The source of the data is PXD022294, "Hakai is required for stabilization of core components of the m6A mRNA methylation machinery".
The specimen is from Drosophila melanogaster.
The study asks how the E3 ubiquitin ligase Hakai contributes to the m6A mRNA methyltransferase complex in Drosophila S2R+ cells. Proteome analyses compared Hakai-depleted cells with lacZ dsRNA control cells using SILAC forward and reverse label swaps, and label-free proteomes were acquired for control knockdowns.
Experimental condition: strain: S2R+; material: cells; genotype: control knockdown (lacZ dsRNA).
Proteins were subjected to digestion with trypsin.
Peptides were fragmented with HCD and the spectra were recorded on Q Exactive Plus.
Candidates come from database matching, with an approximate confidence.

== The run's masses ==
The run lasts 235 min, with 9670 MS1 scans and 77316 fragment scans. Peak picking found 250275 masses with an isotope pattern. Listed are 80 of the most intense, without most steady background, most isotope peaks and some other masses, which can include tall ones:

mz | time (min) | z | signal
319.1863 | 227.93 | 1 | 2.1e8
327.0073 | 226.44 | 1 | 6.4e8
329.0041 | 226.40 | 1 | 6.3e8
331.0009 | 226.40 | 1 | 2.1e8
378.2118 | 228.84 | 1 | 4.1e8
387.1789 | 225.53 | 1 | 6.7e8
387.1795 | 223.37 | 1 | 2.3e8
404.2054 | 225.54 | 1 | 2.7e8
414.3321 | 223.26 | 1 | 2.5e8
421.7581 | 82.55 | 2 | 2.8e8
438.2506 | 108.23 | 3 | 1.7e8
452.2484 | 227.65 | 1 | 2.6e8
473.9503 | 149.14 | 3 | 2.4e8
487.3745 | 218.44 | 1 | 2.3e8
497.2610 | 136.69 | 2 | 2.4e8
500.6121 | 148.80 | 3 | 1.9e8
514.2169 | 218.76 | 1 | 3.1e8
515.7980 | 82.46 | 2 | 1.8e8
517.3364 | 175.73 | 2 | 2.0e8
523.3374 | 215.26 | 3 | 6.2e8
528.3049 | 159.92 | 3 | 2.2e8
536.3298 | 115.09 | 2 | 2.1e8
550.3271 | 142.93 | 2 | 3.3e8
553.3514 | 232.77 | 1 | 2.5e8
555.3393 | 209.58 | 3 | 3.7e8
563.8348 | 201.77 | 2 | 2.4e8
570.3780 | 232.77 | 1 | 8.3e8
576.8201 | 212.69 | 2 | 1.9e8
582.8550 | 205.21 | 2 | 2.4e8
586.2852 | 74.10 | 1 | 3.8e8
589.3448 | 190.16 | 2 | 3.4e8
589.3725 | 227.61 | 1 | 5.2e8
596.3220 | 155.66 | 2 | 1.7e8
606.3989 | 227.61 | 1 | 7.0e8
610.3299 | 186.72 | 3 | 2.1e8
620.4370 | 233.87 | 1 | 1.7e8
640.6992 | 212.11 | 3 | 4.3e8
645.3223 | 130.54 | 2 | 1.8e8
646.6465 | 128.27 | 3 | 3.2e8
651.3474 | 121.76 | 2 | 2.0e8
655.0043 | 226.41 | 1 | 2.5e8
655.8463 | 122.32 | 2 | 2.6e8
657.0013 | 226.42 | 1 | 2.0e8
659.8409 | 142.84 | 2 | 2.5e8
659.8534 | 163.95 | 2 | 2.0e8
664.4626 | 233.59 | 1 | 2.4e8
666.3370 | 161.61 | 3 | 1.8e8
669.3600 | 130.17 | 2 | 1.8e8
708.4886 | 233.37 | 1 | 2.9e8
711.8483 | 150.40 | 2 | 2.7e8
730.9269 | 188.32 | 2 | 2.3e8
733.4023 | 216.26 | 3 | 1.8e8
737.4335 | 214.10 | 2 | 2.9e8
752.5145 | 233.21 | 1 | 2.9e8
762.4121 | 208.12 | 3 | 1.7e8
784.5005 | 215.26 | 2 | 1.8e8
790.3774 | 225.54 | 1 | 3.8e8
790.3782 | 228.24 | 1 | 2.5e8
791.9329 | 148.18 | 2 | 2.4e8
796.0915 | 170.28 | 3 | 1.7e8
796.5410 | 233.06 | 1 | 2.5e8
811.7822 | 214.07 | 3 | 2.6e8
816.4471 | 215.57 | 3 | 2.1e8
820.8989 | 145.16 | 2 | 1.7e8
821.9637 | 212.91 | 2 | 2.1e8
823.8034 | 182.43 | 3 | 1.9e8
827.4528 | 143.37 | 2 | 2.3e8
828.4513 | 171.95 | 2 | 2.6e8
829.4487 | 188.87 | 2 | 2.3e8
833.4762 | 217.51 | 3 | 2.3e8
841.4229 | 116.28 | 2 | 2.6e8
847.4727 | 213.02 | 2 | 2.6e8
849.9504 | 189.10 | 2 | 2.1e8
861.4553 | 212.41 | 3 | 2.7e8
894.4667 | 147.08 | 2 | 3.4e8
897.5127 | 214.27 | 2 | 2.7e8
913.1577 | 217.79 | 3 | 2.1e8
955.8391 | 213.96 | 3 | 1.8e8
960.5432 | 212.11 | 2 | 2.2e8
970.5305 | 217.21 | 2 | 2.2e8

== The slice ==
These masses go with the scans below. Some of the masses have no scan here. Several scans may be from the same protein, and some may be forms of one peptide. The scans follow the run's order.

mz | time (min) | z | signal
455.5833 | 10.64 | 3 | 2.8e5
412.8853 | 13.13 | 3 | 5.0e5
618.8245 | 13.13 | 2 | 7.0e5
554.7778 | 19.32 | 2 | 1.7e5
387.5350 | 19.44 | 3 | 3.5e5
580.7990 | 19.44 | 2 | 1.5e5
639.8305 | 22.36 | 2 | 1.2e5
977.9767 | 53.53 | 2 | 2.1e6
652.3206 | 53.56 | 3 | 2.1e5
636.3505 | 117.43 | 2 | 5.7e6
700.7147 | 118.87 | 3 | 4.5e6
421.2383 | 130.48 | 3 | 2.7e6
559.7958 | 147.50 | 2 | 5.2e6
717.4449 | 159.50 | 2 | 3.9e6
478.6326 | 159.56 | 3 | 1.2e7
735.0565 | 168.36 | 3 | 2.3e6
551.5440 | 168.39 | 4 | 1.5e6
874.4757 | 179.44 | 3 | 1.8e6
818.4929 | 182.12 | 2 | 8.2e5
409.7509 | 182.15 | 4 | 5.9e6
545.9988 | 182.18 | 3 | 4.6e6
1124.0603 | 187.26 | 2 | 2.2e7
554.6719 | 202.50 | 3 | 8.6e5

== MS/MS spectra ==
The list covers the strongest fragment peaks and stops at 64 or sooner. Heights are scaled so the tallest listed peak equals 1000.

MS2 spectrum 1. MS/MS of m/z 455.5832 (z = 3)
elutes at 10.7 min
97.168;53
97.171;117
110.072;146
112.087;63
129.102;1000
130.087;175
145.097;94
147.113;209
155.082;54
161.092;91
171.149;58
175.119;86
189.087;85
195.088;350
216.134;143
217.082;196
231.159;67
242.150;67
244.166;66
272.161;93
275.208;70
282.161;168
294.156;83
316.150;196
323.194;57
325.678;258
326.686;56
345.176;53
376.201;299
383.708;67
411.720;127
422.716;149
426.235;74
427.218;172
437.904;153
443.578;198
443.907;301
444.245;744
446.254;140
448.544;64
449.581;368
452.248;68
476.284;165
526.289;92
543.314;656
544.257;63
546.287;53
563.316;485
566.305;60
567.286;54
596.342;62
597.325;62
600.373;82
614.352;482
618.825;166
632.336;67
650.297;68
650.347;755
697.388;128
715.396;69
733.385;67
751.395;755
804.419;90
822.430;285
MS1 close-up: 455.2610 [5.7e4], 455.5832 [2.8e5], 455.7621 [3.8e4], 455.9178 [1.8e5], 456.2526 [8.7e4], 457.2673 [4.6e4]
Rank 1: KSEVVATSSNSKK (0.99)
From: Chromatin-remodeling complex ATPase chain Iswi (Iswi, Q24368)
Fragment assignments:
mz,ion
129.102,y1-H2O
130.087,y1-NH3
147.113,y1
161.092,internal-TS-CO
189.087,internal-TS
216.134,b2
217.082,internal-SE
272.161,b5^2
275.208,y2
282.161,y5^2
316.150,internal-SEV
325.678,y6^2
345.176,b3
376.201,y7^2
411.720,y8^2
426.235,b4-H2O
427.218,b4-NH3
444.245,b4
449.581,p-H2O^3
452.248,y9-H2O^2
476.284,y4
526.289,b5-NH3
543.314,b5
546.287,y5-NH3
563.316,y5
566.305,y11-H2O^2
596.342,b6-H2O
597.325,b6-NH3
614.352,b6
618.825,y12^2
632.336,y6-H2O
650.347,y6
697.388,b7-H2O
715.396,b7
733.385,y7-H2O
751.395,y7
804.419,y8-H2O
822.430,y8

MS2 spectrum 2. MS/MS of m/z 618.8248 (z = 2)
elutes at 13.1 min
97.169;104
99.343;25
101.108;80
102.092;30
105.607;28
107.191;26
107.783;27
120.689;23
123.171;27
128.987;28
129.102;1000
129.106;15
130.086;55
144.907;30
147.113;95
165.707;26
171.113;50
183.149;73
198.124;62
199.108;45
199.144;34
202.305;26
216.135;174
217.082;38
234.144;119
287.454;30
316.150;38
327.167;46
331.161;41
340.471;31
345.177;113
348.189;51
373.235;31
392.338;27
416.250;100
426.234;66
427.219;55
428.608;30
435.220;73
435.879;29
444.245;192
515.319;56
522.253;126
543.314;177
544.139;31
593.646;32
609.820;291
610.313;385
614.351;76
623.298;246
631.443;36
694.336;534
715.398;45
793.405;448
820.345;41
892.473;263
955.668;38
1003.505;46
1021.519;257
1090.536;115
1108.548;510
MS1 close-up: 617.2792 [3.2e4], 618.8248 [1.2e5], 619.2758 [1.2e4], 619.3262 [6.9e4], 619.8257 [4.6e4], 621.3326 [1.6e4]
Compared with scan 1, the neutral mass is about 128.09 Da lighter. The peaks in common include that scan's b2, b3, b4, b5, b6, b7 and y1. Moved by the same mass: scan 1's y4 to 348.189 (y3 here), y5 to 435.220 (y4 here), y6 to 522.253 (y5 here), y7 to 623.298 (y6 here), y8 to 694.336 (y7 here).
Rank 1: KSEVVATSSNSK (0.99)
From: Chromatin-remodeling complex ATPase chain Iswi (Iswi, Q24368)
Fragment assignments:
mz,ion
101.108,a1
129.102,y1-H2O
130.086,y1-NH3
147.113,y1
171.113,internal-VA
198.124,b2-H2O
199.108,b2-NH3
199.144,internal-VV
216.135,b2
217.082,internal-SE
234.144,y2
316.150,internal-SEV
327.167,b3-H2O
331.161,y3-NH3
345.177,b3
348.189,y3
416.250,a4
426.234,b4-H2O
427.219,b4-NH3
435.220,y4
444.245,b4
515.319,a5
522.253,y5
543.314,b5
609.820,p-H2O^2
610.313,p-NH3^2
614.351,b6
623.298,y6
694.336,y7
715.398,b7
793.405,y8
892.473,y9
1003.505,b10
1021.519,y10
1090.536,b11
1108.548,y11

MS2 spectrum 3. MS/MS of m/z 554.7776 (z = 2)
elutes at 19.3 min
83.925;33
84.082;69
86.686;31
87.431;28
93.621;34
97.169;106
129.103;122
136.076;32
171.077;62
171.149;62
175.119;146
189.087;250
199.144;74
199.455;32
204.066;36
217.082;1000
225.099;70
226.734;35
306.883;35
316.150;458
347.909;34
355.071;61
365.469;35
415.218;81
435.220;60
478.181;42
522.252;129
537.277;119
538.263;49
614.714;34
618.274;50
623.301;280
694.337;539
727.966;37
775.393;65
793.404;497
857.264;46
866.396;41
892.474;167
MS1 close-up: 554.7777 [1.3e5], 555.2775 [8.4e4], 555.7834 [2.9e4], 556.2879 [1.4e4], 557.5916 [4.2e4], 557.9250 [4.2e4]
Against scan 2, the neutral mass is about 128.09 Da lighter. Recurring here: that scan's y4, y5, y6, y7, y8 and y9. Moved by the same mass: scan 2's b3 to 217.082 (b2 here), b4 to 316.150 (b3 here), b5 to 415.218 (b4 here).
Rank 1: SEVVATSSNSK (0.99)
From: Chromatin-remodeling complex ATPase chain Iswi (Iswi, Q24368)
Fragment assignments:
mz,ion
84.082,K-NH3 immonium
129.103,y1-H2O
171.149,internal-VV-CO
189.087,a2
199.144,internal-VV
217.082,b2
316.150,b3
415.218,b4
435.220,y4
522.252,y5
623.301,y6
694.337,y7
775.393,y8-H2O
793.404,y8
892.474,y9

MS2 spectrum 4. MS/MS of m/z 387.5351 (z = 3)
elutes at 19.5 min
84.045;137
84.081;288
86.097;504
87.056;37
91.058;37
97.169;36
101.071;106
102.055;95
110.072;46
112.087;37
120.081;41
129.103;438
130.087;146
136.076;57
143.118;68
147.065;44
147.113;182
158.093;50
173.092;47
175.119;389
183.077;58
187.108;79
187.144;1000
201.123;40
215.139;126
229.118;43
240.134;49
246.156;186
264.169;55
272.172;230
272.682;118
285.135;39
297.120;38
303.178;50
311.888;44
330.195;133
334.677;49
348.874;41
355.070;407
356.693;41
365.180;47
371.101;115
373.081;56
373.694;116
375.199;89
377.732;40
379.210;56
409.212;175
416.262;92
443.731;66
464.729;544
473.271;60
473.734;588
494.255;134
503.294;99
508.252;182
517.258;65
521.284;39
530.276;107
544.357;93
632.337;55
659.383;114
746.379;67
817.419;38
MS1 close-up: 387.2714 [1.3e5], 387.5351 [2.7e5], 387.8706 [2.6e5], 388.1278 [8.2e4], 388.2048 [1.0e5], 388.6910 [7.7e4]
Rank 1: TIEANEKEAR (0.99)
From: Pescadillo homolog (CG4364, Q9VL96)
Fragment assignments:
mz,ion
84.045,E-H2O immonium
84.081,K-NH3 immonium
86.097,L/I immonium
87.056,N immonium
102.055,E immonium
112.087,R-NH3 immonium
158.093,y1-NH3
175.119,y1
187.144,a2
215.139,b2
246.156,y2
365.180,y6-NH3^2
373.694,y6^2
375.199,y3
409.212,y7^2
464.729,y8-H2O^2
473.734,y8^2
503.294,y4
530.276,y9^2
632.337,y5
746.379,y6
817.419,y7

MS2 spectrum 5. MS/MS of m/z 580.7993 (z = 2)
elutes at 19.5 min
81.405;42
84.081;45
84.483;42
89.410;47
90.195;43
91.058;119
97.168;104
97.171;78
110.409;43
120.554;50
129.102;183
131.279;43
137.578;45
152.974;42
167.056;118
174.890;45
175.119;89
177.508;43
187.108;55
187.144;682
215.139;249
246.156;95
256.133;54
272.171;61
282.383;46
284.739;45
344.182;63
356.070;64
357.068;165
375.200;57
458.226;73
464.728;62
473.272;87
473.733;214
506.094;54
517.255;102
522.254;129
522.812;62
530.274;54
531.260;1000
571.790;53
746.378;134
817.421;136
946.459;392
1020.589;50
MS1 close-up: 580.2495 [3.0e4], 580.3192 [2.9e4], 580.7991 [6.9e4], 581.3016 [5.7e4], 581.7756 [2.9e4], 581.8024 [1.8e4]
The same neutral mass as scan 4, at another charge and at about the same time. Recurring here: that scan's b2, y1, y2, y3, y6, y7, y8^2 and y9^2.
Rank 1: TIEANEKEAR (0.99)
From: Pescadillo homolog (CG4364, Q9VL96)
Fragment assignments:
mz,ion
84.081,K-NH3 immonium
175.119,y1
187.144,a2
215.139,b2
246.156,y2
344.182,b3
375.200,y3
458.226,b8^2
464.728,y8-H2O^2
473.733,y8^2
530.274,y9^2
571.790,p-H2O^2
746.378,y6
817.421,y7
946.459,y8

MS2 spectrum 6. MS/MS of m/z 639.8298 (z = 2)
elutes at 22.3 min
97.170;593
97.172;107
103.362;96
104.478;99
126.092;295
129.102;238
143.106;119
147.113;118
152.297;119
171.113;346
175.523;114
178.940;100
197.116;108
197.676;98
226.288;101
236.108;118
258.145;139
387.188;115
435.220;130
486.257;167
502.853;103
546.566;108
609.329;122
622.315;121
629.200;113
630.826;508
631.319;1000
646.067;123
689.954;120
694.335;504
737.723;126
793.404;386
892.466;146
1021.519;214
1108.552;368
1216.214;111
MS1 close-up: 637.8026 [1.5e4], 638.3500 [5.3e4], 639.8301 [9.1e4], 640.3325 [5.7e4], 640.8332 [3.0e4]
Compared with scan 2, this peptide measures about 42.01 Da heavier. Shared peaks include scan 2's y1, y4, y7, y8, y9, y10 and y11. Moved by the same mass: scan 2's b2 to 258.145, b3 to 387.188, b4 to 486.257.
Rank 1: [Acetyl]-KSEVVATSSNSK (0.85)
From: Chromatin-remodeling complex ATPase chain Iswi (Iswi, Q24368)
Fragment assignments:
mz,ion
129.102,y1-H2O
147.113,y1
171.113,b1
258.145,b2
387.188,b3
435.220,y4
486.257,b4
630.826,p-H2O^2
631.319,p-NH3^2
694.335,y7
793.404,y8
892.466,y9
1021.519,y10
1108.552,y11

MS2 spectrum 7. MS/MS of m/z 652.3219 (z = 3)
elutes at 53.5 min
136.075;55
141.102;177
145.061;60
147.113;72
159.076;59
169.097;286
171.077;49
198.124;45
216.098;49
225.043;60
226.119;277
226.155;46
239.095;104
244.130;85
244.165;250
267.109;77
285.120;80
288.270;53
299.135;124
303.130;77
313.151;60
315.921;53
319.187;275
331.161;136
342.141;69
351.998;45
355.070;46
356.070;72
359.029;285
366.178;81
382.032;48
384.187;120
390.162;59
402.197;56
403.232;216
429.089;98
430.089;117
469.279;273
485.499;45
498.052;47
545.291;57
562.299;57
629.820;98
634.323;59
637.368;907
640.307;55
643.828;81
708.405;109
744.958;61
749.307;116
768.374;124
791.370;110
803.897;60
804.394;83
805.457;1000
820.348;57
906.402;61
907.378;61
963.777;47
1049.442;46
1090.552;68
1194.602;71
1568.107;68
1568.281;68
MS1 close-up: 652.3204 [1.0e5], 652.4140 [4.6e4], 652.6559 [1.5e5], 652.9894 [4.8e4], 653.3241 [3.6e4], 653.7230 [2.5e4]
Rank 1: GSVSAGSGSASSNTPAPAPQPK (0.99)
From: Chromatin-remodeling complex ATPase chain Iswi (Iswi, Q24368)
Fragment assignments:
mz,ion
141.102,internal-PA-CO
145.061,b2
147.113,y1
159.076,internal-SA
169.097,internal-PA
216.098,internal-NT
226.119,b3-H2O
226.155,y2-H2O
244.130,b3
244.165,y2
285.120,internal-SNT-H2O
303.130,internal-SNT
313.151,b4-H2O
319.187,y6^2
331.161,b4
384.187,b5-H2O
390.162,internal-SSNT
402.197,b5
403.232,y8^2
469.279,y4
545.291,y11-H2O^2
562.299,internal-PAPAPQ
637.368,y6
708.405,y7
768.374,y17-H2O^2
803.897,y18-H2O^2
804.394,y18-NH3^2
805.457,y8
1049.442,b13
1090.552,y11-NH3
1194.602,y12

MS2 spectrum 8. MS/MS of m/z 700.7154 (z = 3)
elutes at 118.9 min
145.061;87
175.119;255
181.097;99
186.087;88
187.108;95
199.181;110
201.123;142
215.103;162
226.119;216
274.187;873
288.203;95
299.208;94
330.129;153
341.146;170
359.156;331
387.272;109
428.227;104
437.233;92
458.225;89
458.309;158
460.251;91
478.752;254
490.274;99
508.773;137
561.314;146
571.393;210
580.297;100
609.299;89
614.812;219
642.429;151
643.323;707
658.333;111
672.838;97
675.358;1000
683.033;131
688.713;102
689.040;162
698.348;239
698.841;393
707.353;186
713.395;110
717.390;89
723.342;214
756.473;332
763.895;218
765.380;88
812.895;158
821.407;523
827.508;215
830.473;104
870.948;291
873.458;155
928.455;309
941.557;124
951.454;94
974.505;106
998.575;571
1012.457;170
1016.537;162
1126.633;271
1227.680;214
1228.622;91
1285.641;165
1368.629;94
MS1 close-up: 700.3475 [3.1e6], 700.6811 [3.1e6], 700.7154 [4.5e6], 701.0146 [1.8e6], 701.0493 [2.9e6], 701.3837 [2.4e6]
Rank 1: no reliable match

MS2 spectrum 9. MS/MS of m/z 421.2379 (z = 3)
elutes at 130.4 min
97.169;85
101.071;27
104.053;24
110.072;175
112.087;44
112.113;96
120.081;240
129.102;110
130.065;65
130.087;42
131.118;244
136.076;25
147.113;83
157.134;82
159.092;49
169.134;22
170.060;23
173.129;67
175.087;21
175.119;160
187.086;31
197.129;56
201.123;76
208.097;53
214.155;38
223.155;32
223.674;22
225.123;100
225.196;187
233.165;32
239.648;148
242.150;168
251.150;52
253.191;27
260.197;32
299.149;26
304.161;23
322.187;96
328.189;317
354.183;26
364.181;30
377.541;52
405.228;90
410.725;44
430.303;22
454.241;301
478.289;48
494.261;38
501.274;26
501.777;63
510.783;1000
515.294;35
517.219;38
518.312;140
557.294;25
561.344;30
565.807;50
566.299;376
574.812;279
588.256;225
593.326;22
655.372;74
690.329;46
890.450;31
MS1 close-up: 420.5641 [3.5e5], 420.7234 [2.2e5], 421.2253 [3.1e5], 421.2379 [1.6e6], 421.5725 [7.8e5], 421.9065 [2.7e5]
Rank 1: LQLSLNDFRR (0.99)
From: Pescadillo homolog (CG4364, Q9VL96)
Fragment assignments:
mz,ion
101.071,Q immonium
112.087,R-NH3 immonium
120.081,F immonium
173.129,internal-LS-CO
175.119,y1
201.123,internal-LS
214.155,a2
225.123,b2-NH3
239.648,y3^2
242.150,b2
354.183,y5^2
410.725,y6^2
454.241,y7^2
478.289,y3
501.777,y8-H2O^2
510.783,y8^2
565.807,y9-H2O^2
566.299,y9-NH3^2
574.812,y9^2
690.329,y5-NH3
890.450,y7-NH3

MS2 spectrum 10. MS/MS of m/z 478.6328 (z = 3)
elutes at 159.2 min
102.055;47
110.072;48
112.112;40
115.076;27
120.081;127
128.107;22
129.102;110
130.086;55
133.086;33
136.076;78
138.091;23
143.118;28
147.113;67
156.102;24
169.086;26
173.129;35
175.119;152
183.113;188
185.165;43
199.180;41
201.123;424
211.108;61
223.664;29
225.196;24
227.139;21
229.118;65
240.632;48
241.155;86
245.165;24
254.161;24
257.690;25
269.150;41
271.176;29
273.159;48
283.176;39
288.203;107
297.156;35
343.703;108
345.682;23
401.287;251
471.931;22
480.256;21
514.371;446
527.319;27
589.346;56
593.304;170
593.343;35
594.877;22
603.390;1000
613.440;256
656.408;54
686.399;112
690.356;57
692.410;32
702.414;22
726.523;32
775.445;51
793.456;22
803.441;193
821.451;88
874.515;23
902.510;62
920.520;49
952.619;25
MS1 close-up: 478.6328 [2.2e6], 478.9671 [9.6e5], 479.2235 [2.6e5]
Rank 1: EVPREPLVILIR (0.99)
From: Pescadillo homolog (CG4364, Q9VL96)
Fragment assignments:
mz,ion
102.055,a1
175.119,y1
201.123,a2
211.108,b2-H2O
229.118,b2
254.161,internal-PR
257.690,y4^2
271.176,y2-NH3
288.203,y2
297.156,b5-H2O^2
345.682,b6-H2O^2
401.287,y3
480.256,internal-PREP
514.371,y4
593.304,b5-H2O
593.343,internal-PREPL
594.877,y10-NH3^2
603.390,y10^2
613.440,y5
690.356,b6-H2O
692.410,internal-PREPLV
726.523,y6
793.456,a7
803.441,b7-H2O
821.451,b7
902.510,b8-H2O
920.520,b8
952.619,y8

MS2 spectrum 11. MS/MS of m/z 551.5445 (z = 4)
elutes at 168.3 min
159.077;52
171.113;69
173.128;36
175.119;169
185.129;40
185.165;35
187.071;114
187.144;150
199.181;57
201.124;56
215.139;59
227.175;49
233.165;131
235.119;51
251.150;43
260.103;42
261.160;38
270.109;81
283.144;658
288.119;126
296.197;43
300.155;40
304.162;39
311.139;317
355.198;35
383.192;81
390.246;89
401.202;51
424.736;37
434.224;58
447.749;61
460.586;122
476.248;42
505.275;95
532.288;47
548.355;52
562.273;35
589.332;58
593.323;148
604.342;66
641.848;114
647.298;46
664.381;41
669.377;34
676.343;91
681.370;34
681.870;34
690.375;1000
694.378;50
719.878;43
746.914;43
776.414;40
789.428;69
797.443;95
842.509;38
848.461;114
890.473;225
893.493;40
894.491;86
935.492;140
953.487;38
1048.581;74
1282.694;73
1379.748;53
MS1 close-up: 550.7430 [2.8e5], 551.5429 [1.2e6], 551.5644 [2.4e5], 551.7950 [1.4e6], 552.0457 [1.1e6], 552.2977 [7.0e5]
Rank 1: YFIGETLPPHLSPFVDSKR (0.99)
From: Pescadillo homolog (CG4364, Q9VL96)
Fragment assignments:
mz,ion
159.077,internal-GE-CO
171.113,internal-IG
173.128,internal-LS-CO
175.119,y1
187.071,internal-GE
187.144,internal-TL-CO
201.124,internal-LS
215.139,internal-TL
233.165,internal-FI-CO
235.119,internal-PH
251.150,internal-HL
261.160,internal-FI
270.109,internal-GET-H2O
283.144,a2
288.119,internal-GET
300.155,internal-IGE
311.139,b2
390.246,y3
401.202,internal-IGET
424.736,y7^2
460.586,y12^3
505.275,y4
532.288,internal-PPHLS
593.323,y10^2
604.342,y5
641.848,y11^2
681.370,y12-H2O^2
681.870,y12-H2O^2 isotope
690.375,y12^2
746.914,y13^2
797.443,y14^2
848.461,y7
890.473,y16^2
935.492,y8
1048.581,y9
1282.694,y11
1379.748,y12

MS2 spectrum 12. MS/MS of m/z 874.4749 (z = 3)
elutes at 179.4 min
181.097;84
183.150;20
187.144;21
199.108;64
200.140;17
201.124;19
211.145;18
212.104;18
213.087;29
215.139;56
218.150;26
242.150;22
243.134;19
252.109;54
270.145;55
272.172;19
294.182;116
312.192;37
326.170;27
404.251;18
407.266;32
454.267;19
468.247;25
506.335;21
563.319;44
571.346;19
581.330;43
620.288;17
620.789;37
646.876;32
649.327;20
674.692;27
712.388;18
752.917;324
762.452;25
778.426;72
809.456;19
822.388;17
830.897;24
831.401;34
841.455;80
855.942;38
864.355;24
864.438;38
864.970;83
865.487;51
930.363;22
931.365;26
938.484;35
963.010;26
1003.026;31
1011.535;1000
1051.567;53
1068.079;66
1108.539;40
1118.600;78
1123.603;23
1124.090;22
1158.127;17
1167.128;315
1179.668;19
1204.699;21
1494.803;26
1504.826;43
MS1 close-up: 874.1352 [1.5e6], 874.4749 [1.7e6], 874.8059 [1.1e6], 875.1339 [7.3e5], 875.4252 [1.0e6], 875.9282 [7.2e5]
Rank 1: no reliable match

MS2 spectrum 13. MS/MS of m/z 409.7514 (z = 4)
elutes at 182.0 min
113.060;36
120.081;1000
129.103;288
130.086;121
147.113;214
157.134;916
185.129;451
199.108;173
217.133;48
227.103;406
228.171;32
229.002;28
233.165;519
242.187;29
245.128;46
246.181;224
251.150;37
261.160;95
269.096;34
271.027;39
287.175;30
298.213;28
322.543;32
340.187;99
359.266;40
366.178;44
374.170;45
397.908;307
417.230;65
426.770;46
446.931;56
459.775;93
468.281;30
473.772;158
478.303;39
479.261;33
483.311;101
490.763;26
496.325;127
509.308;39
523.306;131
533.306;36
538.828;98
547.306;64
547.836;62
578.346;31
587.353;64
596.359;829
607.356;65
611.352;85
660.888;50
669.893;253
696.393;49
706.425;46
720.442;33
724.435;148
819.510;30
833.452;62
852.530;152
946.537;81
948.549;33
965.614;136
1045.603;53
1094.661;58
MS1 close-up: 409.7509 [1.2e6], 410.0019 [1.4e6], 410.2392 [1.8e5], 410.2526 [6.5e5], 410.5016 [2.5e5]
Rank 1: LALFPEIKLDHIVK (0.99)
From: Pescadillo homolog (CG4364, Q9VL96)
Fragment assignments:
mz,ion
120.081,F immonium
129.103,y1-H2O
130.086,y1-NH3
147.113,y1
157.134,a2
185.129,b2
199.108,internal-PE-CO
217.133,internal-FP-CO
227.103,internal-PE
228.171,y2-H2O
233.165,internal-LF-CO
242.187,internal-IK
245.128,internal-FP
246.181,y2
251.150,internal-HI
261.160,internal-LF
298.213,b3
322.543,y8^3
340.187,internal-PEI
359.266,y3
366.178,internal-LDH
374.170,internal-FPE
397.908,y10^3
426.770,y7^2
446.931,y11^3
468.281,internal-PEIK
479.261,internal-LDHI
483.311,y8^2
496.325,y4
538.828,y9-H2O^2
547.836,y9^2
587.353,y10-H2O^2
596.359,y10^2
611.352,y5
660.888,y11-H2O^2
669.893,y11^2
696.393,internal-PEIKLD
706.425,y6-H2O
724.435,y6
852.530,y7
965.614,y8
1094.661,y9

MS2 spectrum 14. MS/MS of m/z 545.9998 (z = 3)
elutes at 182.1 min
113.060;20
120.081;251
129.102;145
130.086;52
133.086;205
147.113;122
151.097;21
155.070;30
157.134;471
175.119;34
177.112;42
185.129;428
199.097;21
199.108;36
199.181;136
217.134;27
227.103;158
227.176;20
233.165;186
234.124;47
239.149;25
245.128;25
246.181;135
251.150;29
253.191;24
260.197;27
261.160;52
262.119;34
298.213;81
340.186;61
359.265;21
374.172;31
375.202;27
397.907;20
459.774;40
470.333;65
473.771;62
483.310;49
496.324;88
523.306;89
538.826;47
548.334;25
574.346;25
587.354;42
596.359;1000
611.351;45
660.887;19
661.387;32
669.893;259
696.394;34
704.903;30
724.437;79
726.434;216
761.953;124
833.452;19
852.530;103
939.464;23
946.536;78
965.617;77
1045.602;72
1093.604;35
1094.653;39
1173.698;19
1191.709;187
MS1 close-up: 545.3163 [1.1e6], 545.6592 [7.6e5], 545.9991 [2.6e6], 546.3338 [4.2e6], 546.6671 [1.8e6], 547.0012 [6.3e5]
The same neutral mass as scan 13, in a different charge state and at about the same time. The peaks in common include scan 13's y5, y6, y7, y8, y8^2, y9, y10^2 and y11^2.
Rank 1: LALFPEIKLDHIVK (0.99)
From: Pescadillo homolog (CG4364, Q9VL96)
Fragment assignments:
mz,ion
120.081,F immonium
129.102,y1-H2O
130.086,y1-NH3
147.113,y1
157.134,a2
185.129,b2
199.108,internal-PE-CO
217.134,internal-FP-CO
227.103,internal-PE
233.165,internal-LF-CO
245.128,internal-FP
246.181,y2
251.150,internal-HI
261.160,internal-LF
298.213,b3
340.186,internal-PEI
359.265,y3
374.172,internal-FPE
483.310,y8^2
496.324,y4
538.826,y9-H2O^2
587.354,y10-H2O^2
596.359,y10^2
611.351,y5
660.887,y11-H2O^2
669.893,y11^2
696.394,internal-PEIKLD
724.437,y6
726.434,y12^2
761.953,y13^2
852.530,y7
965.617,y8
1094.653,y9
1173.698,y10-H2O
1191.709,y10

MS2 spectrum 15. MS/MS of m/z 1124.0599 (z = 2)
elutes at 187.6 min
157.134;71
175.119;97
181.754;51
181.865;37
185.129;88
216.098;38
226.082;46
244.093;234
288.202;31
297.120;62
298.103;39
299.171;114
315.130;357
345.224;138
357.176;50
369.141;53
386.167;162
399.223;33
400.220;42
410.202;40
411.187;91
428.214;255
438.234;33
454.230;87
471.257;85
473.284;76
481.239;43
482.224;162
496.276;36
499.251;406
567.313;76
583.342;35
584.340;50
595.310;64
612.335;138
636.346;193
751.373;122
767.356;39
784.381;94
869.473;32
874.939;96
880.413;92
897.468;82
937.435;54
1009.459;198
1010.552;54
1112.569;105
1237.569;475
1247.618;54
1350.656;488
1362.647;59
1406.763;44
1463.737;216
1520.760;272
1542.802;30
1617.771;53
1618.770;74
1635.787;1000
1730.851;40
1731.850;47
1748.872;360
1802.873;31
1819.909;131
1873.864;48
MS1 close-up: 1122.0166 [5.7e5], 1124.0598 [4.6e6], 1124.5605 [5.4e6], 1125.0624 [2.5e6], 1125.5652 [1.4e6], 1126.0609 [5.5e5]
Rank 1: none found

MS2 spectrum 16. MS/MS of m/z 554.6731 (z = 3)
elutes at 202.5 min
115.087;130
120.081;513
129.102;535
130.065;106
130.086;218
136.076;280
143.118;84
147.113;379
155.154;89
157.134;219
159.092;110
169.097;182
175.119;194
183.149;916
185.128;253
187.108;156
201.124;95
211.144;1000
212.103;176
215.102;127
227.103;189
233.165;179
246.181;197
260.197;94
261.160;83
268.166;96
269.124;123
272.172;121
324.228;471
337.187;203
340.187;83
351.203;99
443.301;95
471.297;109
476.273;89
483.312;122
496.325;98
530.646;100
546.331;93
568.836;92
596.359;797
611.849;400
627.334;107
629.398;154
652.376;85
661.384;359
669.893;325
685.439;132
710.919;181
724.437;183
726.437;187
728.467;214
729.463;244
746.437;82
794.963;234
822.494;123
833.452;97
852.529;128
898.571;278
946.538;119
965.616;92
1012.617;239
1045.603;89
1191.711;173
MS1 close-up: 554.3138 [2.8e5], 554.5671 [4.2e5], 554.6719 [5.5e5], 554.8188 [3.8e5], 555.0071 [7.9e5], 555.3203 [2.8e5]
Against scan 14, this peptide measures about 26.02 Da heavier. Shared peaks include scan 14's y6, y7, y8, y8^2, y10, y10^2, y11^2 and y12^2. Moved by the same mass: that scan's b2 to 211.144, b3 to 324.228.
Rank 1: [Delta:H(2)C(2)]-LALFPEIKLDHIVK (0.85)
From: Pescadillo homolog (CG4364, Q9VL96)
Fragment assignments:
mz,ion
120.081,F immonium
129.102,y1-H2O
130.086,y1-NH3
147.113,y1
157.134,internal-AL-CO
183.149,a2
185.128,internal-AL
211.144,b2
227.103,internal-PE
233.165,internal-LF-CO
246.181,y2
261.160,internal-LF
324.228,b3
340.187,internal-PEI
443.301,a4
471.297,b4
483.312,y8^2
496.325,y4
596.359,y10^2
652.376,b11^2
661.384,y11-NH3^2
669.893,y11^2
724.437,y6
726.437,y12^2
852.529,y7
965.616,y8
1191.711,y10

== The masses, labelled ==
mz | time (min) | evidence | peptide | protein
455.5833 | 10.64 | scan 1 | KSEVVATSSNSKK | Iswi
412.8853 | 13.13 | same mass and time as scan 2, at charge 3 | KSEVVATSSNSK | Iswi
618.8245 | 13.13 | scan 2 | KSEVVATSSNSK | Iswi
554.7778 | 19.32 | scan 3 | SEVVATSSNSK | Iswi
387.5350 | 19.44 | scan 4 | TIEANEKEAR | CG4364
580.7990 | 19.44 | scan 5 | TIEANEKEAR | CG4364
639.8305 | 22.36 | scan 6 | [Acetyl]-KSEVVATSSNSK | Iswi
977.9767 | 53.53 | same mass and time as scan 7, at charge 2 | GSVSAGSGSASSNTPAPAPQPK | Iswi
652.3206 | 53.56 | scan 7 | GSVSAGSGSASSNTPAPAPQPK | Iswi
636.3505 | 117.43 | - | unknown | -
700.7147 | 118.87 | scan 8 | unknown | -
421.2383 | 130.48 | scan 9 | LQLSLNDFRR | CG4364
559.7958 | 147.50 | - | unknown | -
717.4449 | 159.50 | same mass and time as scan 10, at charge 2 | EVPREPLVILIR | CG4364
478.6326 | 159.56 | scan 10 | EVPREPLVILIR | CG4364
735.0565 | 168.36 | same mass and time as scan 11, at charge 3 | YFIGETLPPHLSPFVDSKR | CG4364
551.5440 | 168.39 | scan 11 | YFIGETLPPHLSPFVDSKR | CG4364
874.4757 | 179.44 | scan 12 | unknown | -
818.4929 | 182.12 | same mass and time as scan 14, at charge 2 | LALFPEIKLDHIVK | CG4364
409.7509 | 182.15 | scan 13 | LALFPEIKLDHIVK | CG4364
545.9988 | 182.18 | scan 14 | LALFPEIKLDHIVK | CG4364
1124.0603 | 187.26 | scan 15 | unknown | -
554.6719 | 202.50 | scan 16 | [Delta:H(2)C(2)]-LALFPEIKLDHIVK | CG4364

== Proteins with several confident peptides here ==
- Scans 1, 2, 3, 6 and 7: 4 peptides of Chromatin-remodeling complex ATPase chain Iswi (Iswi, Q24368). These scans cover residues 985-1006 and 1012-1024 of its 1027 residues.
- Scans 4, 5, 9, 10, 11, 13, 14 and 16: 5 peptides of Pescadillo homolog (CG4364, Q9VL96). These scans cover residues 25-34, 106-119, 336-347, 412-430 and 595-604 of its 627 residues.